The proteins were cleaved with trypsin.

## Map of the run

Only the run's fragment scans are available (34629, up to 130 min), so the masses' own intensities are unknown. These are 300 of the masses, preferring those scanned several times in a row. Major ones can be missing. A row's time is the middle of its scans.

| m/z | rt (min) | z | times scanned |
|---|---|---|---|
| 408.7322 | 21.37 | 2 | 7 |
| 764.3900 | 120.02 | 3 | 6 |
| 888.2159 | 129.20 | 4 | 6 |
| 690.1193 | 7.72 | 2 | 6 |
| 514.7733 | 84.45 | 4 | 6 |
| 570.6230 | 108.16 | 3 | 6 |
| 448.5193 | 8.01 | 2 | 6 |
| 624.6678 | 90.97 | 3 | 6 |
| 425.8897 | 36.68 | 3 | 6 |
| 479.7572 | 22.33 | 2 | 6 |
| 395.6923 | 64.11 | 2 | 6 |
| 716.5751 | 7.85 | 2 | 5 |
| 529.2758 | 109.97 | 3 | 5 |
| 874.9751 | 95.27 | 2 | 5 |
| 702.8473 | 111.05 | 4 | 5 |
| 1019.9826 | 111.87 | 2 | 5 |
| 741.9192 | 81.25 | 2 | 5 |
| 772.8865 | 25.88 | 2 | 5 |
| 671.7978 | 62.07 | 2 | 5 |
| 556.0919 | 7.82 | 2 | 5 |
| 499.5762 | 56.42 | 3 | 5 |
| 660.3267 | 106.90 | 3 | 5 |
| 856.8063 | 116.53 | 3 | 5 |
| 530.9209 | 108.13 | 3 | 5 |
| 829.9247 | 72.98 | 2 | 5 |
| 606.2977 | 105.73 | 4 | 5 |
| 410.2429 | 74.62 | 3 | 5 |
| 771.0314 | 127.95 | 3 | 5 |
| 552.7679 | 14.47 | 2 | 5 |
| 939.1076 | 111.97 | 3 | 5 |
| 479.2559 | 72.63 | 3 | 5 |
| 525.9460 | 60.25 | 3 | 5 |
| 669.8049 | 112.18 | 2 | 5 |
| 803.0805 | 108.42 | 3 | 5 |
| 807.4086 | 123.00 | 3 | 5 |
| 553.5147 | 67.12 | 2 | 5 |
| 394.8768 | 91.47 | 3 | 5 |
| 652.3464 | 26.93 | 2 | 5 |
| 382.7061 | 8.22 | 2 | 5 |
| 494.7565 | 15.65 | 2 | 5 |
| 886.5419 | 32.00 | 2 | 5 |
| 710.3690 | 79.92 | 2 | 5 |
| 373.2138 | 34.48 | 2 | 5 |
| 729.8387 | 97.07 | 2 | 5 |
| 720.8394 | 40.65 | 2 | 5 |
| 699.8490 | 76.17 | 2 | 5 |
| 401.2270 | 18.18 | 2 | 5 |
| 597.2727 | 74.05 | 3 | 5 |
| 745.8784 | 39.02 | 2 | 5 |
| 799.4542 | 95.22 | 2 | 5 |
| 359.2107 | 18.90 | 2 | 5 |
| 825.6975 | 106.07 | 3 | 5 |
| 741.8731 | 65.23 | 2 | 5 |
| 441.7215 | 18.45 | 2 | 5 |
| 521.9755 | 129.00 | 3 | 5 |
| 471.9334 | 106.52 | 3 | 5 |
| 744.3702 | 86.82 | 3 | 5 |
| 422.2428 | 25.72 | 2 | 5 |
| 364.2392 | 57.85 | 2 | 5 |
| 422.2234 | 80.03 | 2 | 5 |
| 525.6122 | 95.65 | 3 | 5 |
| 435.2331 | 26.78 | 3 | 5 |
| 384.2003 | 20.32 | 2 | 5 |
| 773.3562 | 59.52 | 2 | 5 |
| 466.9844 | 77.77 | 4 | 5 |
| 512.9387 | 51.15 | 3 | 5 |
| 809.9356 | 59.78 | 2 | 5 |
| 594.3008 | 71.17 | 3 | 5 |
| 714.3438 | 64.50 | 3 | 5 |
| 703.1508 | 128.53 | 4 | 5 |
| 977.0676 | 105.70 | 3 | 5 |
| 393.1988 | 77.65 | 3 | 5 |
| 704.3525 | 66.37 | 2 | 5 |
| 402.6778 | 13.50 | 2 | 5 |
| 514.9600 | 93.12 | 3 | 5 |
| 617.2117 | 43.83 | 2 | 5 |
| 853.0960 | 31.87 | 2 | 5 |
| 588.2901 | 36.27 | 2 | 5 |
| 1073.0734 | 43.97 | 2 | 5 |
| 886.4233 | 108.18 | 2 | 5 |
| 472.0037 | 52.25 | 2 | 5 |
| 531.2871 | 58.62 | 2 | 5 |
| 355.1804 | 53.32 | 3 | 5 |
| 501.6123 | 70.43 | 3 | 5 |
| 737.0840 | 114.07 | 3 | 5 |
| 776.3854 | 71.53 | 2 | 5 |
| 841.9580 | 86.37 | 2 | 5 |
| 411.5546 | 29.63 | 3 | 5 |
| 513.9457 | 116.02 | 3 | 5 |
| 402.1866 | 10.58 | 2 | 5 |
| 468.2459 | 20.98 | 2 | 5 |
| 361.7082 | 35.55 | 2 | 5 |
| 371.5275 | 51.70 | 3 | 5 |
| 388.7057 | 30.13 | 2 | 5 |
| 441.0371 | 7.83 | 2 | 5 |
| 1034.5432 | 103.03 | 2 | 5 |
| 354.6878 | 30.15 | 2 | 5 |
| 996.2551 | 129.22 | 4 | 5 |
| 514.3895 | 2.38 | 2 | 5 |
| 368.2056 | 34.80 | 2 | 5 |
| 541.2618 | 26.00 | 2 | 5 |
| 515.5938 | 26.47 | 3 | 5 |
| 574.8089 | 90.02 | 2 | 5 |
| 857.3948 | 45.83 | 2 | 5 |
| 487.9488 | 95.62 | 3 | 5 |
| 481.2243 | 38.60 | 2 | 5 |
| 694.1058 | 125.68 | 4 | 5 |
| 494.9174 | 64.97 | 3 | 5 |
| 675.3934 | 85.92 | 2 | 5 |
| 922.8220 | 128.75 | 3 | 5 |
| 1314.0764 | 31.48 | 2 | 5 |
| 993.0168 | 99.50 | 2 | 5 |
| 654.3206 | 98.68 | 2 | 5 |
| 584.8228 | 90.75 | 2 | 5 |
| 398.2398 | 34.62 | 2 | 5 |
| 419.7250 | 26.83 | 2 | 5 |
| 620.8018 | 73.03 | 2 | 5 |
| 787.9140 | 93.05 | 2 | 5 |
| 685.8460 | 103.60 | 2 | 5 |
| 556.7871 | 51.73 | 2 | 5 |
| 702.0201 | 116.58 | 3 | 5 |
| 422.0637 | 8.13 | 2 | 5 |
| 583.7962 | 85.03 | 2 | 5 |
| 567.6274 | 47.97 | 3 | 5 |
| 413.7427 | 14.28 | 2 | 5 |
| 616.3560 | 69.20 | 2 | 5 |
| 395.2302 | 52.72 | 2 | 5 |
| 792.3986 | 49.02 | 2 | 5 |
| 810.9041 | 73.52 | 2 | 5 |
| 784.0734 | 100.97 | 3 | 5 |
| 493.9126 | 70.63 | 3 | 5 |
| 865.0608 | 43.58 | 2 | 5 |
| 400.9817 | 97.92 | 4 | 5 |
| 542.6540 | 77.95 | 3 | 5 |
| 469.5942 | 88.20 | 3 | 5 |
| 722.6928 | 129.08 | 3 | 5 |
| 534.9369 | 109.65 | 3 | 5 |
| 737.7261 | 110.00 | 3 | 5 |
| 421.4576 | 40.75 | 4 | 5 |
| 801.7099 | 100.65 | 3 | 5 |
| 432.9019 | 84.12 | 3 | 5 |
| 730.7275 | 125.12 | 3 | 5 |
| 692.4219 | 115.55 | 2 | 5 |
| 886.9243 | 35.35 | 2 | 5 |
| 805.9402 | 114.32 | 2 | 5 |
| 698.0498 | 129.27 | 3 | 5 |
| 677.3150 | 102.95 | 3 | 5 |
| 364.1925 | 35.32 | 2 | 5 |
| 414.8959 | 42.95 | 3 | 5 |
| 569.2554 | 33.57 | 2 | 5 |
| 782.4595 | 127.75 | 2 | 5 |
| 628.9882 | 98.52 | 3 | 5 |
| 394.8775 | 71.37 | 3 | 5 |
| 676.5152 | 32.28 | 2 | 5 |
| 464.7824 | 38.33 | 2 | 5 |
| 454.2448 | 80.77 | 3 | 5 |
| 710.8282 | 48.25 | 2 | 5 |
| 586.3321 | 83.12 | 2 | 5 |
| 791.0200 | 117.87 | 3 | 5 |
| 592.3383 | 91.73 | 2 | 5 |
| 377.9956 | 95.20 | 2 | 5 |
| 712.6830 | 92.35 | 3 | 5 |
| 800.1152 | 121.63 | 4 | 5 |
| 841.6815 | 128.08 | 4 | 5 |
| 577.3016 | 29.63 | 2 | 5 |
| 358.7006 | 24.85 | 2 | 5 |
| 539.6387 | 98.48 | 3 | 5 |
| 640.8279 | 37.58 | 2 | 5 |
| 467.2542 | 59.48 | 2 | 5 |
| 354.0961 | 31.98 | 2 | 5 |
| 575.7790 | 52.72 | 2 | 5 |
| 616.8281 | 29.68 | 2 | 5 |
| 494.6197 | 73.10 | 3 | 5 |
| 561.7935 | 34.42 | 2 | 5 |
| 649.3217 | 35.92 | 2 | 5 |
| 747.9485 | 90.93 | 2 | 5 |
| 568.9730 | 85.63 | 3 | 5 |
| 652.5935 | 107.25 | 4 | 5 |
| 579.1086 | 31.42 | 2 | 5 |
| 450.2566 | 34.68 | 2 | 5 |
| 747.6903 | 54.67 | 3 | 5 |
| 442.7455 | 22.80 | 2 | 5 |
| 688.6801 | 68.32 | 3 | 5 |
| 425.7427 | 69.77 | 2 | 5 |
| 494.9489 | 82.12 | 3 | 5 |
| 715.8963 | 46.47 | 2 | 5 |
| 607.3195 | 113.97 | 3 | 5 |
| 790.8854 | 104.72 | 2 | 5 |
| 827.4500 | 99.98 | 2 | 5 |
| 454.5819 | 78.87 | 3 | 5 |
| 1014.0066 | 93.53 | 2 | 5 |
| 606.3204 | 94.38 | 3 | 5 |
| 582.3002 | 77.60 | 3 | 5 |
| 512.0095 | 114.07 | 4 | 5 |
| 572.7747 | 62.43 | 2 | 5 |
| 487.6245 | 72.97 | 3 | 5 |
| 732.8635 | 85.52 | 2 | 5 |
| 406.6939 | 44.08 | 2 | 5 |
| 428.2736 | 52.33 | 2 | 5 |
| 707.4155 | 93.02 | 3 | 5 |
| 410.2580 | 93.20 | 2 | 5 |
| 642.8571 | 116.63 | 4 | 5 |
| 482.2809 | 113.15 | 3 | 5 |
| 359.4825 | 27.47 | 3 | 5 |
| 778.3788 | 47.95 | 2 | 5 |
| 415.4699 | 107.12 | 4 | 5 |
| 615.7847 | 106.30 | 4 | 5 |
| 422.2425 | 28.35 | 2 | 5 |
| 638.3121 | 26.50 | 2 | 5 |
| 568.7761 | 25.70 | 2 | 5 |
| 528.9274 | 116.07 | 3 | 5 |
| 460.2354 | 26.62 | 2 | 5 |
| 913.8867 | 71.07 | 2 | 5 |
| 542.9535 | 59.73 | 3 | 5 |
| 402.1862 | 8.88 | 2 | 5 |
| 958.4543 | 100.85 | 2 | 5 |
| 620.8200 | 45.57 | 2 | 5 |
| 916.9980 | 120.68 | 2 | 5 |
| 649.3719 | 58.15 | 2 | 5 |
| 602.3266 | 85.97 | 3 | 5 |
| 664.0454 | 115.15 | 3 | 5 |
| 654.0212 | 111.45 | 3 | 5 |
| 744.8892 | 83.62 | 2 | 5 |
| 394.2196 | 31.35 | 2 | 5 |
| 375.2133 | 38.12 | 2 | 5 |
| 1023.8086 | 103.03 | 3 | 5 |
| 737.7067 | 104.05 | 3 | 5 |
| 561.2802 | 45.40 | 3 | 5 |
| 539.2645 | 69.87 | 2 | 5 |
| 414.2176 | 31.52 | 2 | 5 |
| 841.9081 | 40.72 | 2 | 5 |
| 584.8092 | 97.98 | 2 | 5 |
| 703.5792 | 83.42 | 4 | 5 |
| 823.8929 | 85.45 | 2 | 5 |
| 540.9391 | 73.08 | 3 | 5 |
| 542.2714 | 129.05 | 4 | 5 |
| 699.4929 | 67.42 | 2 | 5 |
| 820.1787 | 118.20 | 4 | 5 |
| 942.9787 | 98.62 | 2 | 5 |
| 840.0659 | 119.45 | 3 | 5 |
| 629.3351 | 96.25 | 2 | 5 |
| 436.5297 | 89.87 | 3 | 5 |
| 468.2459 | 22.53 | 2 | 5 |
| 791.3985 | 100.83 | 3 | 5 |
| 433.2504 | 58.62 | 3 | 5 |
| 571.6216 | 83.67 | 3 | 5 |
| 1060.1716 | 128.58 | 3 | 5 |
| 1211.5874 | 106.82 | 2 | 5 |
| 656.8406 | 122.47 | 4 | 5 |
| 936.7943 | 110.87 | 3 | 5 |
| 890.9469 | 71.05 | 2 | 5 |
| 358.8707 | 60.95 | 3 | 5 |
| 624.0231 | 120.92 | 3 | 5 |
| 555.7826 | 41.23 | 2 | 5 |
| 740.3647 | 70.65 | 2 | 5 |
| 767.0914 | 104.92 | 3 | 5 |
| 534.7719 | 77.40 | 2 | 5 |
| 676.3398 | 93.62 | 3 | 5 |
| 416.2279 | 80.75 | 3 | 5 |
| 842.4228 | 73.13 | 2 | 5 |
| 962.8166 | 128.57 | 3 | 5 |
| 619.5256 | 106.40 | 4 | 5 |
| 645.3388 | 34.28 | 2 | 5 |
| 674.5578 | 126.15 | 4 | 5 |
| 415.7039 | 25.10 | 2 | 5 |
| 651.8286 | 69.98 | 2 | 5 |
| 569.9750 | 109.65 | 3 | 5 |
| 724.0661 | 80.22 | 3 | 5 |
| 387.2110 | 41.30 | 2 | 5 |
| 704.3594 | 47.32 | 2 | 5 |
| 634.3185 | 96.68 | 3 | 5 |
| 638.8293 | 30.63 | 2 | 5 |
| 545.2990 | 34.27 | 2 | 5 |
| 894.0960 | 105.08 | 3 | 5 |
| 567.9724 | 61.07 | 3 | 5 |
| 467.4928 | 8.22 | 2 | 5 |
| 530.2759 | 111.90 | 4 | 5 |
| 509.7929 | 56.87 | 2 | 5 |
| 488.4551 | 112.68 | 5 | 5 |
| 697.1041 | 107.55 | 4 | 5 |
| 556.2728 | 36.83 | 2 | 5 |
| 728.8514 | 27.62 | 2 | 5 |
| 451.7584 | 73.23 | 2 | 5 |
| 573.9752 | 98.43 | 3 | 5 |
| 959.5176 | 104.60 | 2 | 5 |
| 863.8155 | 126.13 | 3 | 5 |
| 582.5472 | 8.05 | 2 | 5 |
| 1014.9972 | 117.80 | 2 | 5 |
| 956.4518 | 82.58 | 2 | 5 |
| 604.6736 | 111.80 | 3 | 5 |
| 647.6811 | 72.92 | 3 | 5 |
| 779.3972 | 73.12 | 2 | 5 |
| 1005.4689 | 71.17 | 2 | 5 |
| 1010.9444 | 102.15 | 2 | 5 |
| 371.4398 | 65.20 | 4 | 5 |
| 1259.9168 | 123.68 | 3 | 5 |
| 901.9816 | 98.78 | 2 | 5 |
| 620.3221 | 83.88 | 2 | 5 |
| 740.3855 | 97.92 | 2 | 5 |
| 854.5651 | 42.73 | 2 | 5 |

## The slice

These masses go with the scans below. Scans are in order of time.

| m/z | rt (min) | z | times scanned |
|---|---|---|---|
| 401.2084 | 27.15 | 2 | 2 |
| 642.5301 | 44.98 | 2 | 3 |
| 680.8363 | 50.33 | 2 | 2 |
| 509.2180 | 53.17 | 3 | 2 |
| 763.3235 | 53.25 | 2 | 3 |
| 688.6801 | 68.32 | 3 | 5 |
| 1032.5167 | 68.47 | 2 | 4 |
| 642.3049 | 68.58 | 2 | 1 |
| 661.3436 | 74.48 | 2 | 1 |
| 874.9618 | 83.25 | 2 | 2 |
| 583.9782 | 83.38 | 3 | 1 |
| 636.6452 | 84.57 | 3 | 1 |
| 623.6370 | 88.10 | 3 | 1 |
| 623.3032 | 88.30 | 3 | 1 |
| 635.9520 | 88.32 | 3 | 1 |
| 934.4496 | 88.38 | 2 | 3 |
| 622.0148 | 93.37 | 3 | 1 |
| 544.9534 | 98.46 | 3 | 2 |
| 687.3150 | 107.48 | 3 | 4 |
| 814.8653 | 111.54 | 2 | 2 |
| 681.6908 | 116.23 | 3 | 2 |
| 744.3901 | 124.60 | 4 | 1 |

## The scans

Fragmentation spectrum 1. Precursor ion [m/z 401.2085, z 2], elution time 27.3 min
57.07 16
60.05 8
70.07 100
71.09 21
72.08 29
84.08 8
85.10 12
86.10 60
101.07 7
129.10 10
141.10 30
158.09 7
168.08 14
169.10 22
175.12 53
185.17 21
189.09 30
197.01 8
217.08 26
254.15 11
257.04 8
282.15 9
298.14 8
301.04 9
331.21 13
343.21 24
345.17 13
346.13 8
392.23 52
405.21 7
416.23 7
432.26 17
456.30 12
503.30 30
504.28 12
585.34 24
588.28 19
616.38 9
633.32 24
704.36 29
Rank 1: SEEIPAR, fairly high, 90%
Assignments:
60.05: a1+
70.07: immonium P
86.10: immonium L/I
141.10: int(PA-CO)
158.09: y1-NH3+
169.10: int(PA)
175.12: y1+
189.09: a2+
217.08: b2+
343.21: y3+
346.13: b3+
456.30: y4+
585.34: y5+

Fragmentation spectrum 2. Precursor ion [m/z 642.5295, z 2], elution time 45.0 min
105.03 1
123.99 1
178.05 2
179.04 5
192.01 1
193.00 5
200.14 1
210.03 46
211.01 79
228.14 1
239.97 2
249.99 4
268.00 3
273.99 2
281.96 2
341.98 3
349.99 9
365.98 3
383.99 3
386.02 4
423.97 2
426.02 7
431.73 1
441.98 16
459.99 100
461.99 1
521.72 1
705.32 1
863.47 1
Rank 1: no confident match

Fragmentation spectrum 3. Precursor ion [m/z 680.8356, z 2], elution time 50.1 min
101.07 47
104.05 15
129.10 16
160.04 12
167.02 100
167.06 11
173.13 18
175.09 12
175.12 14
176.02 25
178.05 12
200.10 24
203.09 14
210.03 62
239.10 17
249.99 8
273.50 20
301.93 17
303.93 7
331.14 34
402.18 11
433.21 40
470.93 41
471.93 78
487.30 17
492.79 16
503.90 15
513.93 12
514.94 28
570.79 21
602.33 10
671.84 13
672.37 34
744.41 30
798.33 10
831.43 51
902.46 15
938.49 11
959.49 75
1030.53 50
Rank 1: MAQAGASAADVVNR, high, 99%
Assignments:
101.07: immonium Q
104.05: immonium M
175.09: a2+
175.12: y1+
200.10: int(AGA)
203.09: b2+
331.14: b3+
402.18: b4+
487.30: y4+
570.79: y12-H2O++
602.33: y5+
671.84: p-H2O++
744.41: y7+
831.43: y8+
902.46: y9+
959.49: y10+
1030.53: y11+

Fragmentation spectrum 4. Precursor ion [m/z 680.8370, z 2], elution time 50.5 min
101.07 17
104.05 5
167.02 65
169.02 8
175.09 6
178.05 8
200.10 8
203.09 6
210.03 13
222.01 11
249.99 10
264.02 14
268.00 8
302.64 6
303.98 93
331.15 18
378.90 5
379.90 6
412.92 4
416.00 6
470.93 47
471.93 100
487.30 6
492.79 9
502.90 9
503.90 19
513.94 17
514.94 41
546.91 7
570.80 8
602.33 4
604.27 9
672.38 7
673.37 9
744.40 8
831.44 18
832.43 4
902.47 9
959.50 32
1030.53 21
The same precursor as scan 3 and at about the same time. Shared peaks include that scan's b3+, y4+, y5+, y7+, y8+, y9+, y10+ and y11+.
Rank 1: MAQAGASAADVVNR, high, 99%
Assignments:
101.07: immonium Q
104.05: immonium M
175.09: a2+
200.10: int(AGA)
203.09: b2+
331.15: b3+
487.30: y4+
570.80: y12-H2O++
602.33: y5+
673.37: y6+
744.40: y7+
831.44: y8+
902.47: y9+
959.50: y10+
1030.53: y11+

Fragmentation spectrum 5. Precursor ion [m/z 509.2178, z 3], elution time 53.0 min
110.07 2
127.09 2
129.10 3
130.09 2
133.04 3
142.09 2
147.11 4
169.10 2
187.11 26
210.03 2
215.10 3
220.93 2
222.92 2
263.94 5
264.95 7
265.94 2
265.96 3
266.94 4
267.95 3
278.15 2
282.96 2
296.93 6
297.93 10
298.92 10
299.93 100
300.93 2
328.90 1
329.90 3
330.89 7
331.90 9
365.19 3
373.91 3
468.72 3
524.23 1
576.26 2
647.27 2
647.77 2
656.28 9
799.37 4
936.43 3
Rank 1: DVC(cam)SQHGDYVSMK, high, 99%
Assignments:
110.07: immonium H
129.10: y1-H2O+
130.09: y1-NH3+
133.04: immonium C(cam)
147.11: y1+
187.11: a2+
215.10: b2+
278.15: y2+
365.19: y3+
468.72: y8++
524.23: y9-NH3++
576.26: y10++
647.27: y11-H2O++
647.77: y11-NH3++
656.28: y11++
799.37: y7+
936.43: y8+

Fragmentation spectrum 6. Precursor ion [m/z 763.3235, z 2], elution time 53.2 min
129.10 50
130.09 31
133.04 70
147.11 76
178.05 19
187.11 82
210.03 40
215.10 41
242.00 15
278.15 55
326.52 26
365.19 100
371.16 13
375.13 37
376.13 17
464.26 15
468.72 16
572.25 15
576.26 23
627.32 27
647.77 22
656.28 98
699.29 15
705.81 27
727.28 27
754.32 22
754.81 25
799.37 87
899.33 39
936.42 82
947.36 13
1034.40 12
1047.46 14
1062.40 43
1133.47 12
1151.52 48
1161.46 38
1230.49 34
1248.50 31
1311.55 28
Same neutral mass as scan 5, in a different charge state and at about the same time. The peaks in common include that scan's y1+, y2+, y3+, y7+, y8+, y8++, y10++ and y11++.
Rank 1: DVC(cam)SQHGDYVSMK, high, 99%
Assignments:
129.10: y1-H2O+
130.09: y1-NH3+
133.04: immonium C(cam)
147.11: y1+
187.11: a2+
215.10: b2+
278.15: y2+
365.19: y3+
375.13: b3+
376.13: int(C(cam)SQ)
464.26: y4+
468.72: y8++
576.26: y10++
627.32: y5+
647.77: y11-NH3++
656.28: y11++
699.29: a6+
705.81: y12++
727.28: b6+
754.32: p-H2O++
754.81: p-NH3++
799.37: y7+
899.33: b8+
936.42: y8+
1034.40: a9+
1047.46: y9-NH3+
1062.40: b9+
1133.47: a10+
1151.52: y10+
1161.46: b10+
1230.49: b11-H2O+
1248.50: b11+
1311.55: y11+

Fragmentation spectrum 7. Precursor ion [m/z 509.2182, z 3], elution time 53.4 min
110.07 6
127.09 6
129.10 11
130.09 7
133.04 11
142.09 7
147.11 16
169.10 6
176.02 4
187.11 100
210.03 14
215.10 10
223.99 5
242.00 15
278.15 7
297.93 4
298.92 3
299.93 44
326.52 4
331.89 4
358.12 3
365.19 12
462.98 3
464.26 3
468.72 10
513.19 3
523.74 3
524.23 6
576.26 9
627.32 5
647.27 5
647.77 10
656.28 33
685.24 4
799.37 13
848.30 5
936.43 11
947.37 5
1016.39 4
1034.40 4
Same neutral mass as scan 6, in a different charge state and at about the same time. The peaks in common include that scan's y3+, y4+, y5+, y7+, y8+, y8++, y10++ and y11++.
Rank 1: DVC(cam)SQHGDYVSMK, high, 99%
Assignments:
110.07: immonium H
129.10: y1-H2O+
130.09: y1-NH3+
133.04: immonium C(cam)
147.11: y1+
187.11: a2+
215.10: b2+
278.15: y2+
365.19: y3+
464.26: y4+
468.72: y8++
513.19: int(C(cam)SQH)
523.74: y9-H2O++
524.23: y9-NH3++
576.26: y10++
627.32: y5+
647.27: y11-H2O++
647.77: y11-NH3++
656.28: y11++
799.37: y7+
936.43: y8+

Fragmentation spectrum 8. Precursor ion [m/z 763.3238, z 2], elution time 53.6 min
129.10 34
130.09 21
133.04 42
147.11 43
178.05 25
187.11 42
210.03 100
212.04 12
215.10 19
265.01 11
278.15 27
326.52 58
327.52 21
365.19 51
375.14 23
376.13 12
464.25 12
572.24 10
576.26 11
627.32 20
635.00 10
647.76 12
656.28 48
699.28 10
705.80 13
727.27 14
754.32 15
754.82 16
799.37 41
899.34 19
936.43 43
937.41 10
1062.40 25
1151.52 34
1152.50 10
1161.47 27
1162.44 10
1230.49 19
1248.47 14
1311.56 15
Same neutral mass as scan 7, at another charge and at about the same time. Shared peaks include that scan's y2+, y3+, y4+, y5+, y7+, y8+, y10++ and y11++.
Rank 1: DVC(cam)SQHGDYVSMK, high, 99%
Assignments:
129.10: y1-H2O+
130.09: y1-NH3+
133.04: immonium C(cam)
147.11: y1+
187.11: a2+
215.10: b2+
278.15: y2+
365.19: y3+
375.14: b3+
376.13: int(C(cam)SQ)
464.25: y4+
572.24: b10-H2O++
576.26: y10++
627.32: y5+
647.76: y11-NH3++
656.28: y11++
705.80: y12++
727.27: b6+
754.32: p-H2O++
754.82: p-NH3++
799.37: y7+
899.34: b8+
936.43: y8+
1062.40: b9+
1151.52: y10+
1161.47: b10+
1230.49: b11-H2O+
1311.56: y11+

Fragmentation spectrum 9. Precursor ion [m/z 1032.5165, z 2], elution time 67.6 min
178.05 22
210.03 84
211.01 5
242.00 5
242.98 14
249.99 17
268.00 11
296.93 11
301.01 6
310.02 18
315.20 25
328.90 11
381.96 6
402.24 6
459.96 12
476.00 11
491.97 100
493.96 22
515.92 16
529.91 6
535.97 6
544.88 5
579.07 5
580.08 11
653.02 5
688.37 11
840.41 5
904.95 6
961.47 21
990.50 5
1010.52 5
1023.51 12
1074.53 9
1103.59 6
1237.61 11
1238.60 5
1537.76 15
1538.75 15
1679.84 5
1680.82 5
Rank 1: AAIEAAGDKYISADAQSSPAK, fairly high, 90%
Assignments:
315.20: y3+
402.24: y4+
688.37: y7+
840.41: y17++
904.95: y18++
961.47: y10+
990.50: b10+
1023.51: p-H2O++
1074.53: y11+
1103.59: b11+
1237.61: y12+
1537.76: y15+
1538.75: y15+ isotope
1679.84: y17+

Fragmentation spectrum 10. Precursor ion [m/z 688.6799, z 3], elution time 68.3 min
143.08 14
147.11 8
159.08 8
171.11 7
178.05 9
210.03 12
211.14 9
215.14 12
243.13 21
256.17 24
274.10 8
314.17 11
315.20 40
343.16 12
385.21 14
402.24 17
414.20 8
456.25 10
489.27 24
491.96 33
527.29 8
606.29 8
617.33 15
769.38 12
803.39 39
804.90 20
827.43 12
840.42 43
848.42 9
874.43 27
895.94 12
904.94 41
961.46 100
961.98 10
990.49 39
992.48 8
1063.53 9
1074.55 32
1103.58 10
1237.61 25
The same neutral mass as scan 9, at another charge. The peaks in common include scan 9's b11+, y3+, y4+, y10+, y11+, y12+, y17++ and y18++.
Rank 1: AAIEAAGDKYISADAQSSPAK, high, 99%
Assignments:
143.08: b2+
147.11: y1+
159.08: int(SA)
215.14: int(IE-CO)
243.13: int(IE)
256.17: b3+
274.10: int(SAD)
314.17: int(AIE)
315.20: y3+
343.16: int(SSPA)
385.21: b4+
402.24: y4+
456.25: b5+
489.27: y5+
527.29: b6+
617.33: y6+
769.38: y15++
803.39: y8+
804.90: y16++
827.43: b9+
840.42: y17++
874.43: y9+
895.94: y18-H2O++
904.94: y18++
961.46: y10+
990.49: b10+
1074.55: y11+
1103.58: b11+
1237.61: y12+

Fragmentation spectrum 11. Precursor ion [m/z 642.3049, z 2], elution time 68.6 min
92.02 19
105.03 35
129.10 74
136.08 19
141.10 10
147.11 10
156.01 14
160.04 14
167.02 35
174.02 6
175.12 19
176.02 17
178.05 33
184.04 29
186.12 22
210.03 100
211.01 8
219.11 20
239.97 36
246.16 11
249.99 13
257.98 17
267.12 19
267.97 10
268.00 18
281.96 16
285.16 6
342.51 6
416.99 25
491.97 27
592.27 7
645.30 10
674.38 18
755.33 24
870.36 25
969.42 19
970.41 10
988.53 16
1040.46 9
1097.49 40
Rank 1: GKGAVDYWAC(cam)R selected as M+1, high, 99%
Assignments:
136.08: immonium Y
175.12: y1+
186.12: b2+
592.27: y4+
755.33: y5+
870.36: y6+
969.42: y7+
1040.46: y8+
1097.49: y9+

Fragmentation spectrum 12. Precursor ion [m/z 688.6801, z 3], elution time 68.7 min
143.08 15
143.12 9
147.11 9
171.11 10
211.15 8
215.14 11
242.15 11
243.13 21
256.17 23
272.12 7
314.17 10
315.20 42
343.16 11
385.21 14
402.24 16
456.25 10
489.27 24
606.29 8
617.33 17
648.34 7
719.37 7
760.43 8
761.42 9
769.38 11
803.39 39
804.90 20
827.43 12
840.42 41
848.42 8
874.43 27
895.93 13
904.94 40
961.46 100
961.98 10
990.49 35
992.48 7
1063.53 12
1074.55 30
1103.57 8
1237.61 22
Same neutral mass as scan 9, in a different charge state. The peaks in common include that scan's b11+, y3+, y4+, y10+, y11+, y12+, y17++ and y18++.
Rank 1: AAIEAAGDKYISADAQSSPAK, high, 99%
Assignments:
143.08: b2+
147.11: y1+
215.14: int(IE-CO)
243.13: int(IE)
256.17: b3+
272.12: int(EAA)
314.17: int(AIE)
315.20: y3+
343.16: int(SSPA)
385.21: b4+
402.24: y4+
456.25: b5+
489.27: y5+
617.33: y6+
769.38: y15++
803.39: y8+
804.90: y16++
827.43: b9+
840.42: y17++
874.43: y9+
895.93: y18-H2O++
904.94: y18++
961.46: y10+
990.49: b10+
1074.55: y11+
1103.57: b11+
1237.61: y12+

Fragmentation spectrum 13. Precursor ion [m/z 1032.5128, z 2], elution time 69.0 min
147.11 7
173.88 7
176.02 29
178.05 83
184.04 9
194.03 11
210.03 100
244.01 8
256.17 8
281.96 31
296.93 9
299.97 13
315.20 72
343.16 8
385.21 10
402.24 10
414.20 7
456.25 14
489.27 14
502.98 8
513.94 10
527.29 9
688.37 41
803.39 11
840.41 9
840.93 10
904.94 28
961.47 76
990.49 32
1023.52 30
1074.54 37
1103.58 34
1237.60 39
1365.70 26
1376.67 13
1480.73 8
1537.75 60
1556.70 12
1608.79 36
The same neutral mass as scan 10, at another charge. The peaks in common include scan 10's y4+, y5+, y8+, y10+, y11+, y12+, y17++ and y18++.
Rank 1: AAIEAAGDKYISADAQSSPAK, high, 99%
Assignments:
147.11: y1+
256.17: b3+
315.20: y3+
343.16: int(SSPA)
385.21: b4+
402.24: y4+
456.25: b5+
489.27: y5+
527.29: b6+
688.37: y7+
803.39: y8+
840.41: y17++
904.94: y18++
961.47: y10+
990.49: b10+
1023.52: p-H2O++
1074.54: y11+
1103.58: b11+
1237.60: y12+
1365.70: y13+
1376.67: b14+
1480.73: y14+
1537.75: y15+
1608.79: y16+

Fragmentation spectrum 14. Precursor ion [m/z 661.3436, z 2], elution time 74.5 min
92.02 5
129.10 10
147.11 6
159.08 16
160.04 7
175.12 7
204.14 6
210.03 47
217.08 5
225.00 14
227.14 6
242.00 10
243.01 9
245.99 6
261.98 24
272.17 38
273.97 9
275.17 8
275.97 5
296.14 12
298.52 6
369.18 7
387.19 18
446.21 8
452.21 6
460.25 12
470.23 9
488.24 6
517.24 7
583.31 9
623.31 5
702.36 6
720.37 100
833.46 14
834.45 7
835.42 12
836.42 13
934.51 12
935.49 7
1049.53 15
Rank 1: TGLDTLPYGQAGK selected as M+1, high, 99%
Assignments:
129.10: y1-H2O+
147.11: y1+
159.08: b2+
204.14: y2+
217.08: int(DT)
275.17: y3+
369.18: b4-H2O+
387.19: b4+
446.21: int(PYGQ)
460.25: y5+
470.23: b5-H2O+
488.24: b5+
517.24: int(PYGQA)
583.31: b6-H2O+
623.31: y6+
720.37: y7+
833.46: y8+
934.51: y9+
1049.53: y10+

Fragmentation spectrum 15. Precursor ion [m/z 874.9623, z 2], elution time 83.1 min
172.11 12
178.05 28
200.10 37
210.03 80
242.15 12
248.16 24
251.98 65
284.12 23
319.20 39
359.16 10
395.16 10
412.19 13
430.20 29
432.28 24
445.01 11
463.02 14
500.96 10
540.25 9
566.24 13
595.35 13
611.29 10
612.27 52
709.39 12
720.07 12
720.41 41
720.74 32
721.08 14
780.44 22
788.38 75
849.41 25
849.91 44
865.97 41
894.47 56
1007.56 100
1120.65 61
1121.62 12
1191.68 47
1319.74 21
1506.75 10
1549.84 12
Rank 1: QATEQAILNANYIATK, high, 99%
Assignments:
172.11: a2+
200.10: b2+
248.16: y2+
284.12: b3-NH3+
319.20: y3+
359.16: int(TEQ)
412.19: b4-H2O+
430.20: b4+
432.28: y4+
540.25: b5-H2O+
595.35: y5+
611.29: b6-H2O+
612.27: b6-NH3+
709.39: y6+
780.44: y7+
865.97: p-H2O++
894.47: y8+
1007.56: y9+
1120.65: y10+
1191.68: y11+
1319.74: y12+
1549.84: y14+

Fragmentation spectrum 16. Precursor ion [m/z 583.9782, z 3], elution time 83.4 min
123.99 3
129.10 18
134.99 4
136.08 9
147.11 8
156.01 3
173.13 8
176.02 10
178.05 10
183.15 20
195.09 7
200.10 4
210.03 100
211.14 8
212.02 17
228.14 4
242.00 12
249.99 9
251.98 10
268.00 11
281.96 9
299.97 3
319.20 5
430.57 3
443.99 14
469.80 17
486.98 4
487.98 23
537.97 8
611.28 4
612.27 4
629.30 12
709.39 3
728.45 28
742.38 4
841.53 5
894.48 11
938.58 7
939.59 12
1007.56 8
Rank 1: QATEQAILNANYIATK selected as M+1, fairly high, 90%
Assignments:
129.10: y1-H2O+
136.08: immonium Y
147.11: y1+
200.10: b2+
319.20: y3+
611.28: b6-H2O+
612.27: b6-NH3+
629.30: b6+
709.39: y6+
742.38: b7+
894.48: y8+
1007.56: y9+

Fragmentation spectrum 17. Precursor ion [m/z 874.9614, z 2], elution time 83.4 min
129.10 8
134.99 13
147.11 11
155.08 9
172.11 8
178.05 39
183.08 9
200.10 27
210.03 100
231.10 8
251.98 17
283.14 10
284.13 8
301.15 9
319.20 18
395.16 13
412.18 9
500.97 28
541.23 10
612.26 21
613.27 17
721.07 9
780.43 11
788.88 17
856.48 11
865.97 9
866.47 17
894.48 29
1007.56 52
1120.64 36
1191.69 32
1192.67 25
Same precursor as scan 15 and at about the same time. The peaks in common include that scan's b2+, y3+, y7+, y8+, y9+, y10+ and y11+.
Rank 1: QATEQAILNANYIATK, high, 99%
Assignments:
129.10: y1-H2O+
147.11: y1+
172.11: a2+
183.08: b2-NH3+
200.10: b2+
231.10: int(TE)
283.14: b3-H2O+
284.13: b3-NH3+
301.15: b3+
319.20: y3+
412.18: b4-H2O+
541.23: b5-NH3+
612.26: b6-NH3+
780.43: y7+
865.97: p-H2O++
866.47: p-NH3++
894.48: y8+
1007.56: y9+
1120.64: y10+
1191.69: y11+

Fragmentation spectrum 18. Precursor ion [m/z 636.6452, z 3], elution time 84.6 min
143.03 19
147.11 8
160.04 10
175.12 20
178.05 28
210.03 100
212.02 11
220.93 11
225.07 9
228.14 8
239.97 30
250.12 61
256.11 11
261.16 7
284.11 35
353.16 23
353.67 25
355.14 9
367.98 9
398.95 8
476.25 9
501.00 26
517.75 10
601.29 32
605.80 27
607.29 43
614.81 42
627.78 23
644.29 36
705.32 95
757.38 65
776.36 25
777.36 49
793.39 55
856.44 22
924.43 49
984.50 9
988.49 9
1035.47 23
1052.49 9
Rank 1: GVKEDDIVQMSVMNTNK, high, 99%
Assignments:
147.11: y1+
261.16: y2+
476.25: y4+
517.75: y9-H2O++
607.29: y5+
644.29: b6+
757.38: b7+
776.36: y7-NH3+
793.39: y7+
856.44: b8+
924.43: y8+
984.50: b9+
1035.47: y9-NH3+
1052.49: y9+

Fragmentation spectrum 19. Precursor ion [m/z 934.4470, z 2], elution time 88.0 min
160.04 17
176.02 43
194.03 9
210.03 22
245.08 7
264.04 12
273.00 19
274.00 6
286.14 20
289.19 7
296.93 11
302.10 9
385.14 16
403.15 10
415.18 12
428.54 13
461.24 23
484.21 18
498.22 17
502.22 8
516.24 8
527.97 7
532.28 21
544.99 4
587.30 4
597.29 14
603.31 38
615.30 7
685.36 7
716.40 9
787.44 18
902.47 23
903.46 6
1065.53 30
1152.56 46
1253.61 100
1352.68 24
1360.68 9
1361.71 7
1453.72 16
Rank 1: IGDETVTSYDAIAAGDAAK, high, 99%
Assignments:
245.08: int(DE)
286.14: b3+
289.19: y3+
302.10: int(GDE)
403.15: int(GDET)
415.18: b4+
461.24: y5+
498.22: b5-H2O+
516.24: b5+
532.28: y6+
587.30: a6+
597.29: b6-H2O+
603.31: y7+
615.30: b6+
716.40: y8+
787.44: y9+
902.47: y10+
1065.53: y11+
1152.56: y12+
1253.61: y13+
1352.68: y14+
1453.72: y15+

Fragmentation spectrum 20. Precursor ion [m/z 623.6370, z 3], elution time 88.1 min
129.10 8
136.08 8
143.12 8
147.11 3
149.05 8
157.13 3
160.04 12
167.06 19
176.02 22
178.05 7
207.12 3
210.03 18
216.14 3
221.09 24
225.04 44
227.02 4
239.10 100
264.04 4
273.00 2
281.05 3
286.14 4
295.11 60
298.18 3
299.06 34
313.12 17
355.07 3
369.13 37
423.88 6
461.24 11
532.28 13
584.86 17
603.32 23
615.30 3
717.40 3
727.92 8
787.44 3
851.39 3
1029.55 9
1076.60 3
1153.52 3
Rank 1: IGDETVTSYDAIAAGDAAK selected as M+1, fairly high, 90%
Assignments:
129.10: y1-H2O+
136.08: immonium Y
143.12: a2+
147.11: y1+
286.14: b3+
461.24: y5+
532.28: y6+
603.32: y7+
615.30: b6+
787.44: y9+

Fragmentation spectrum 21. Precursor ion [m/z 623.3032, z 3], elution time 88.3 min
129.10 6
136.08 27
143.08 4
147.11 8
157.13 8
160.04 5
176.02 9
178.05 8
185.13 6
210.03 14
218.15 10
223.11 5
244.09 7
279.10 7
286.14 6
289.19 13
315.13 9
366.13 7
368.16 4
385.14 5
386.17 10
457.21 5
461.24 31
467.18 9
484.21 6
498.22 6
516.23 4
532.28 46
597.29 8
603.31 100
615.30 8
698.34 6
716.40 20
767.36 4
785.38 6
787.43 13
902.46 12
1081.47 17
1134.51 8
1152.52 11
Same neutral mass as scan 19, at another charge and at about the same time. Recurring here: scan 19's b6+, y3+, y5+, y6+, y7+, y8+, y9+ and y10+.
Rank 1: IGDETVTSYDAIAAGDAAK, high, 99%
Assignments:
129.10: y1-H2O+
136.08: immonium Y
143.08: int(AA)
147.11: y1+
157.13: int(AI-CO)
185.13: int(AI)
218.15: y2+
244.09: int(AGD)
279.10: int(YD)
286.14: b3+
289.19: y3+
315.13: int(AAGD)
366.13: int(SYD)
461.24: y5+
467.18: int(TSYD)
498.22: b5-H2O+
516.23: b5+
532.28: y6+
597.29: b6-H2O+
603.31: y7+
615.30: b6+
698.34: b7-H2O+
716.40: y8+
785.38: b8-H2O+
787.43: y9+
902.46: y10+
1081.47: b10+
1134.51: b11-H2O+
1152.52: b11+

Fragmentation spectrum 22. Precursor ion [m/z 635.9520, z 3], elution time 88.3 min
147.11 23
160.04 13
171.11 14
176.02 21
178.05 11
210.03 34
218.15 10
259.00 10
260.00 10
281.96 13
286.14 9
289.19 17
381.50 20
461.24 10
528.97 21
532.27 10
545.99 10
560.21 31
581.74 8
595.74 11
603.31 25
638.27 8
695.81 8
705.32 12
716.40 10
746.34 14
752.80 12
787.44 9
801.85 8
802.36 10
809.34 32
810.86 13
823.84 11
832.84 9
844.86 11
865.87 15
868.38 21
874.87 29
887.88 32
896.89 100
Against scan 21, the neutral mass is about 37.95 Da heavier. Recurring here: that scan's y1+, y2+, y3+, y5+, y6+, y7+, y8+ and y9+.
Rank 1: IGDETVTSYDAIAAGDAAK, carrying a calcium ion in place of two protons (+37.947 Da) at an undetermined site, fairly high, 90%
Assignments:
147.11: y1+
171.11: b2+
218.15: y2+
286.14: b3+
289.19: y3+
461.24: y5+
532.27: y6+
603.31: y7+
695.81: y14++
716.40: y8+
746.34: y15++
787.44: y9+
801.85: y16-H2O++
802.36: y16-NH3++
810.86: y16++
868.38: y17++
887.88: y18-H2O++
896.89: y18++

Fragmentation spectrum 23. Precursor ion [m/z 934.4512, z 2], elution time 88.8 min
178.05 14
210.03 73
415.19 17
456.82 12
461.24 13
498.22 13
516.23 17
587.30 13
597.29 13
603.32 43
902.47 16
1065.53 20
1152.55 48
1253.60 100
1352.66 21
The same neutral mass as scan 21, at another charge and at about the same time. Shared peaks include that scan's b5+, y5+, y7+ and y10+.
Rank 1: IGDETVTSYDAIAAGDAAK, fairly high, 90%
Assignments:
415.19: b4+
461.24: y5+
498.22: b5-H2O+
516.23: b5+
597.29: b6-H2O+
603.32: y7+
902.47: y10+
1065.53: y11+
1152.55: y12+
1253.60: y13+
1352.66: y14+

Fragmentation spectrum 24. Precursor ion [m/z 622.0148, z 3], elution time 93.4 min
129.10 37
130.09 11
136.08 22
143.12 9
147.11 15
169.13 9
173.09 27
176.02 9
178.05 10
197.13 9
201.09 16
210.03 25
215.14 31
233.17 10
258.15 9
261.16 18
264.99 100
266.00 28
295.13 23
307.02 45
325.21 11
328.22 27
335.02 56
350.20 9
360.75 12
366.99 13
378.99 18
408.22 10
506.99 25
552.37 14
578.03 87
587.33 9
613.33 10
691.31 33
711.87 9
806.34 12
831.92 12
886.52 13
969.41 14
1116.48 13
Rank 1: no confident match

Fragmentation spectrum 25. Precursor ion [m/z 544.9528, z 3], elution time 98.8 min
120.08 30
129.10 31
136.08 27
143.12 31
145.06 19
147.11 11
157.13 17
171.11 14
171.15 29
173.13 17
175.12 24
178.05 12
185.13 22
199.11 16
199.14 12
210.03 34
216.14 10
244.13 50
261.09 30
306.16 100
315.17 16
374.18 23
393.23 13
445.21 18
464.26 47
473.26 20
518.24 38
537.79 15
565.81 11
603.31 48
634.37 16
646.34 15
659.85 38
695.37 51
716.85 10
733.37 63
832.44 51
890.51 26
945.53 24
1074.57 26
Rank 1: SGVALMEIVSKPDMR, high, 99%
Assignments:
143.12: int(VA-CO)
145.06: b2+
157.13: int(AL-CO)
171.11: int(VA)
175.12: y1+
185.13: int(AL)
216.14: a3+
244.13: b3+
261.09: int(ME)
306.16: y2+
315.17: b4+
374.18: int(LME)
464.26: y8-H2O++
473.26: y8++
518.24: y4+
537.79: y9++
603.31: y10++
646.34: y5+
659.85: y11++
695.37: y12++
733.37: y6+
832.44: y7+
945.53: y8+
1074.57: y9+

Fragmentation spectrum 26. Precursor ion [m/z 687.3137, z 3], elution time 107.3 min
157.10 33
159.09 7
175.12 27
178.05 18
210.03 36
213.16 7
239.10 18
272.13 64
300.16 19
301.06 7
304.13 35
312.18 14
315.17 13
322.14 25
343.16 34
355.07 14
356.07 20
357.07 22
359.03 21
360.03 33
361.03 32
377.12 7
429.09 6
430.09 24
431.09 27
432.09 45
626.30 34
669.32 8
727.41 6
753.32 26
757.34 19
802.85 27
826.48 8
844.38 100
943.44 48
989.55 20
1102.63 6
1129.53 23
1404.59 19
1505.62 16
Rank 1: GVDAIVTDC(cam)WVSMGQEHR, high, 99%
Assignments:
157.10: b2+
159.09: immonium W
175.12: y1+
213.16: int(IV)
272.13: b3+
300.16: int(DAI)
312.18: y2+
315.17: a4+
343.16: b4+
377.12: int(TDC(cam))
626.30: y5+
753.32: y12++
757.34: y6+
802.85: y13++
844.38: y7+
943.44: y8+
1129.53: y9+
1404.59: y11+
1505.62: y12+

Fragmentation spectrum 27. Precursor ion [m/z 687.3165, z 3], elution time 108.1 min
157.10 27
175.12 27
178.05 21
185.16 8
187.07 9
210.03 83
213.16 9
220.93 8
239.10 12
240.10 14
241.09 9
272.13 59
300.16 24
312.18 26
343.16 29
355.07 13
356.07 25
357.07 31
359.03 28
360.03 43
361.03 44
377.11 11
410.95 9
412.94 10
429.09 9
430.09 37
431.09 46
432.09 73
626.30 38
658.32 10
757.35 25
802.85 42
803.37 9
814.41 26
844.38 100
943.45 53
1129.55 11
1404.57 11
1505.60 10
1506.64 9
Same precursor as scan 26. Recurring here: scan 26's b4+, y1+, y2+, y5+, y6+, y7+, y8+ and y13++.
Rank 1: GVDAIVTDC(cam)WVSMGQEHR, high, 99%
Assignments:
157.10: b2+
175.12: y1+
185.16: int(IV-CO)
187.07: int(DA)
213.16: int(IV)
272.13: b3+
300.16: int(DAI)
312.18: y2+
343.16: b4+
377.11: int(TDC(cam))
626.30: y5+
757.35: y6+
802.85: y13++
844.38: y7+
943.45: y8+

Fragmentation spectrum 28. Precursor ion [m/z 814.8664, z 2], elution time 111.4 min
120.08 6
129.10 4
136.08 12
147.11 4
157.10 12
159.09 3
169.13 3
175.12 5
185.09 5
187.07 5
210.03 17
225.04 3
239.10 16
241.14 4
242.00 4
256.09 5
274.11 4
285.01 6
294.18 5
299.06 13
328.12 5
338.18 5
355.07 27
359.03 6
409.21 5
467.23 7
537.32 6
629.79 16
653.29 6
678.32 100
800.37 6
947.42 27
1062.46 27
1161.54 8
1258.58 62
Rank 1: unidentified

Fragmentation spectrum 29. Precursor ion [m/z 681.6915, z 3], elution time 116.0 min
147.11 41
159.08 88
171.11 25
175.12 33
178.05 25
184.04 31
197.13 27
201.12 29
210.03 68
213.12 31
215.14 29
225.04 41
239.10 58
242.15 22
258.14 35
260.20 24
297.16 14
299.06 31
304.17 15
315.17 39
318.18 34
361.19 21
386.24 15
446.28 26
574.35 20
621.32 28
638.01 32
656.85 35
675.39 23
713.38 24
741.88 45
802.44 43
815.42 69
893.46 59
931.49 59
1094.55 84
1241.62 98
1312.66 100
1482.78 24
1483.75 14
Rank 1: TGVGVFGLAFYENNADKLK, high, 99%
Assignments:
147.11: y1+
159.08: b2+
171.11: int(GL)
242.15: int(GLA)
258.14: b3+
260.20: y2+
297.16: b4-H2O+
304.17: int(GVF)
315.17: b4+
318.18: int(FGL)
361.19: int(GVFG)
574.35: y5+
621.32: y10++
713.38: y12++
741.88: y13++
802.44: b9+
815.42: y14++
893.46: y16++
931.49: y8+
1094.55: y9+
1241.62: b12+
1312.66: y11+
1482.78: y13+

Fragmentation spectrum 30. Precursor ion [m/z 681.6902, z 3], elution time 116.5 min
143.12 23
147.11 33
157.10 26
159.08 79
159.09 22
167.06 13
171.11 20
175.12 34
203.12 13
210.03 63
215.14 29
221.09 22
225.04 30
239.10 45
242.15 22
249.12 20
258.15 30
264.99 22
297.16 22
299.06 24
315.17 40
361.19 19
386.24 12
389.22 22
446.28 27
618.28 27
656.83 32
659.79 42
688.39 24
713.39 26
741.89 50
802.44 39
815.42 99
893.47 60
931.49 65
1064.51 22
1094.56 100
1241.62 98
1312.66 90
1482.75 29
Same precursor as scan 29 and at about the same time. Recurring here: scan 29's y1+, y8+, y9+, y11+, y13+, y13++, y14++ and y16++.
Rank 1: TGVGVFGLAFYENNADKLK, high, 99%
Assignments:
143.12: int(GL-CO)
147.11: y1+
157.10: int(GV)
159.08: b2+
171.11: int(GL)
242.15: int(GLA)
258.15: b3+
297.16: b4-H2O+
315.17: b4+
361.19: int(GVFG)
389.22: int(FGLA)
656.83: y11++
688.39: y6+
713.39: b8-H2O+
741.89: y13++
802.44: b9+
815.42: y14++
893.47: y16++
931.49: y8+
1094.56: y9+
1241.62: b12+
1312.66: y11+
1482.75: y13+

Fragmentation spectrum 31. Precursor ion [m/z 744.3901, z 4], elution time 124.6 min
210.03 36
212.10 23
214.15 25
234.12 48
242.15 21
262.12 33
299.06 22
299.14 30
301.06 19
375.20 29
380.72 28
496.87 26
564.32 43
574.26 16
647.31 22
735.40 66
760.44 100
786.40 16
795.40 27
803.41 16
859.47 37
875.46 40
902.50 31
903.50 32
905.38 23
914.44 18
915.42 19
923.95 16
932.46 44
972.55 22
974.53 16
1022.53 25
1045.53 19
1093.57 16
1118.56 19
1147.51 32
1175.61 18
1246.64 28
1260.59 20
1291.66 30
Rank 1: NFISEGVNAIIINPNSPTAFDPVFAQAK, fairly high, 90%
Assignments:
212.10: int(NP)
234.12: a2+
262.12: b2+
299.14: int(PNS)
375.20: b3+
380.72: y7++
564.32: y5+
574.26: b5-NH3+
760.44: y7+
786.40: y15-H2O++
795.40: y15++
875.46: y8+
914.44: b9-H2O+
915.42: b9-NH3+
932.46: b9+
1022.53: y9+
1045.53: b10+
1093.57: y10+
1291.66: y12+

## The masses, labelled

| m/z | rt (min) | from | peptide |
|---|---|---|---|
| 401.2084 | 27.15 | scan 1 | SEEIPAR |
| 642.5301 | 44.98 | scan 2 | not assigned |
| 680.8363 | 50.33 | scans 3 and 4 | MAQAGASAADVVNR |
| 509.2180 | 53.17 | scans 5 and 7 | DVC(cam)SQHGDYVSMK |
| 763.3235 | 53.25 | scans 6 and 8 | DVC(cam)SQHGDYVSMK |
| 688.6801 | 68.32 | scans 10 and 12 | AAIEAAGDKYISADAQSSPAK |
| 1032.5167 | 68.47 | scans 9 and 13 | AAIEAAGDKYISADAQSSPAK |
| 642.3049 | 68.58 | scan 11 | GKGAVDYWAC(cam)R selected as M+1 |
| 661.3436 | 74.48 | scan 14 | TGLDTLPYGQAGK selected as M+1 |
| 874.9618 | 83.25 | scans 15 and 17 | QATEQAILNANYIATK |
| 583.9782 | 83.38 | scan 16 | QATEQAILNANYIATK selected as M+1 |
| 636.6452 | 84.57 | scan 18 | GVKEDDIVQMSVMNTNK |
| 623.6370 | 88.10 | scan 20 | IGDETVTSYDAIAAGDAAK selected as M+1 |
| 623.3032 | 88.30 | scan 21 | IGDETVTSYDAIAAGDAAK |
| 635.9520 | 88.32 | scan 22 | IGDETVTSYDAIAAGDAAK, carrying a calcium ion in place of two protons (+37.947 Da) at an undetermined site |
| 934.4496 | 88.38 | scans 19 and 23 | IGDETVTSYDAIAAGDAAK |
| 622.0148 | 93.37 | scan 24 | not assigned |
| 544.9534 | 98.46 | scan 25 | SGVALMEIVSKPDMR |
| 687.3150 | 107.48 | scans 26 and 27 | GVDAIVTDC(cam)WVSMGQEHR |
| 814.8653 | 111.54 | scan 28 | not assigned |
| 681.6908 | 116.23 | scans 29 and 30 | TGVGVFGLAFYENNADKLK |
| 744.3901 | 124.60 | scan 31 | NFISEGVNAIIINPNSPTAFDPVFAQAK |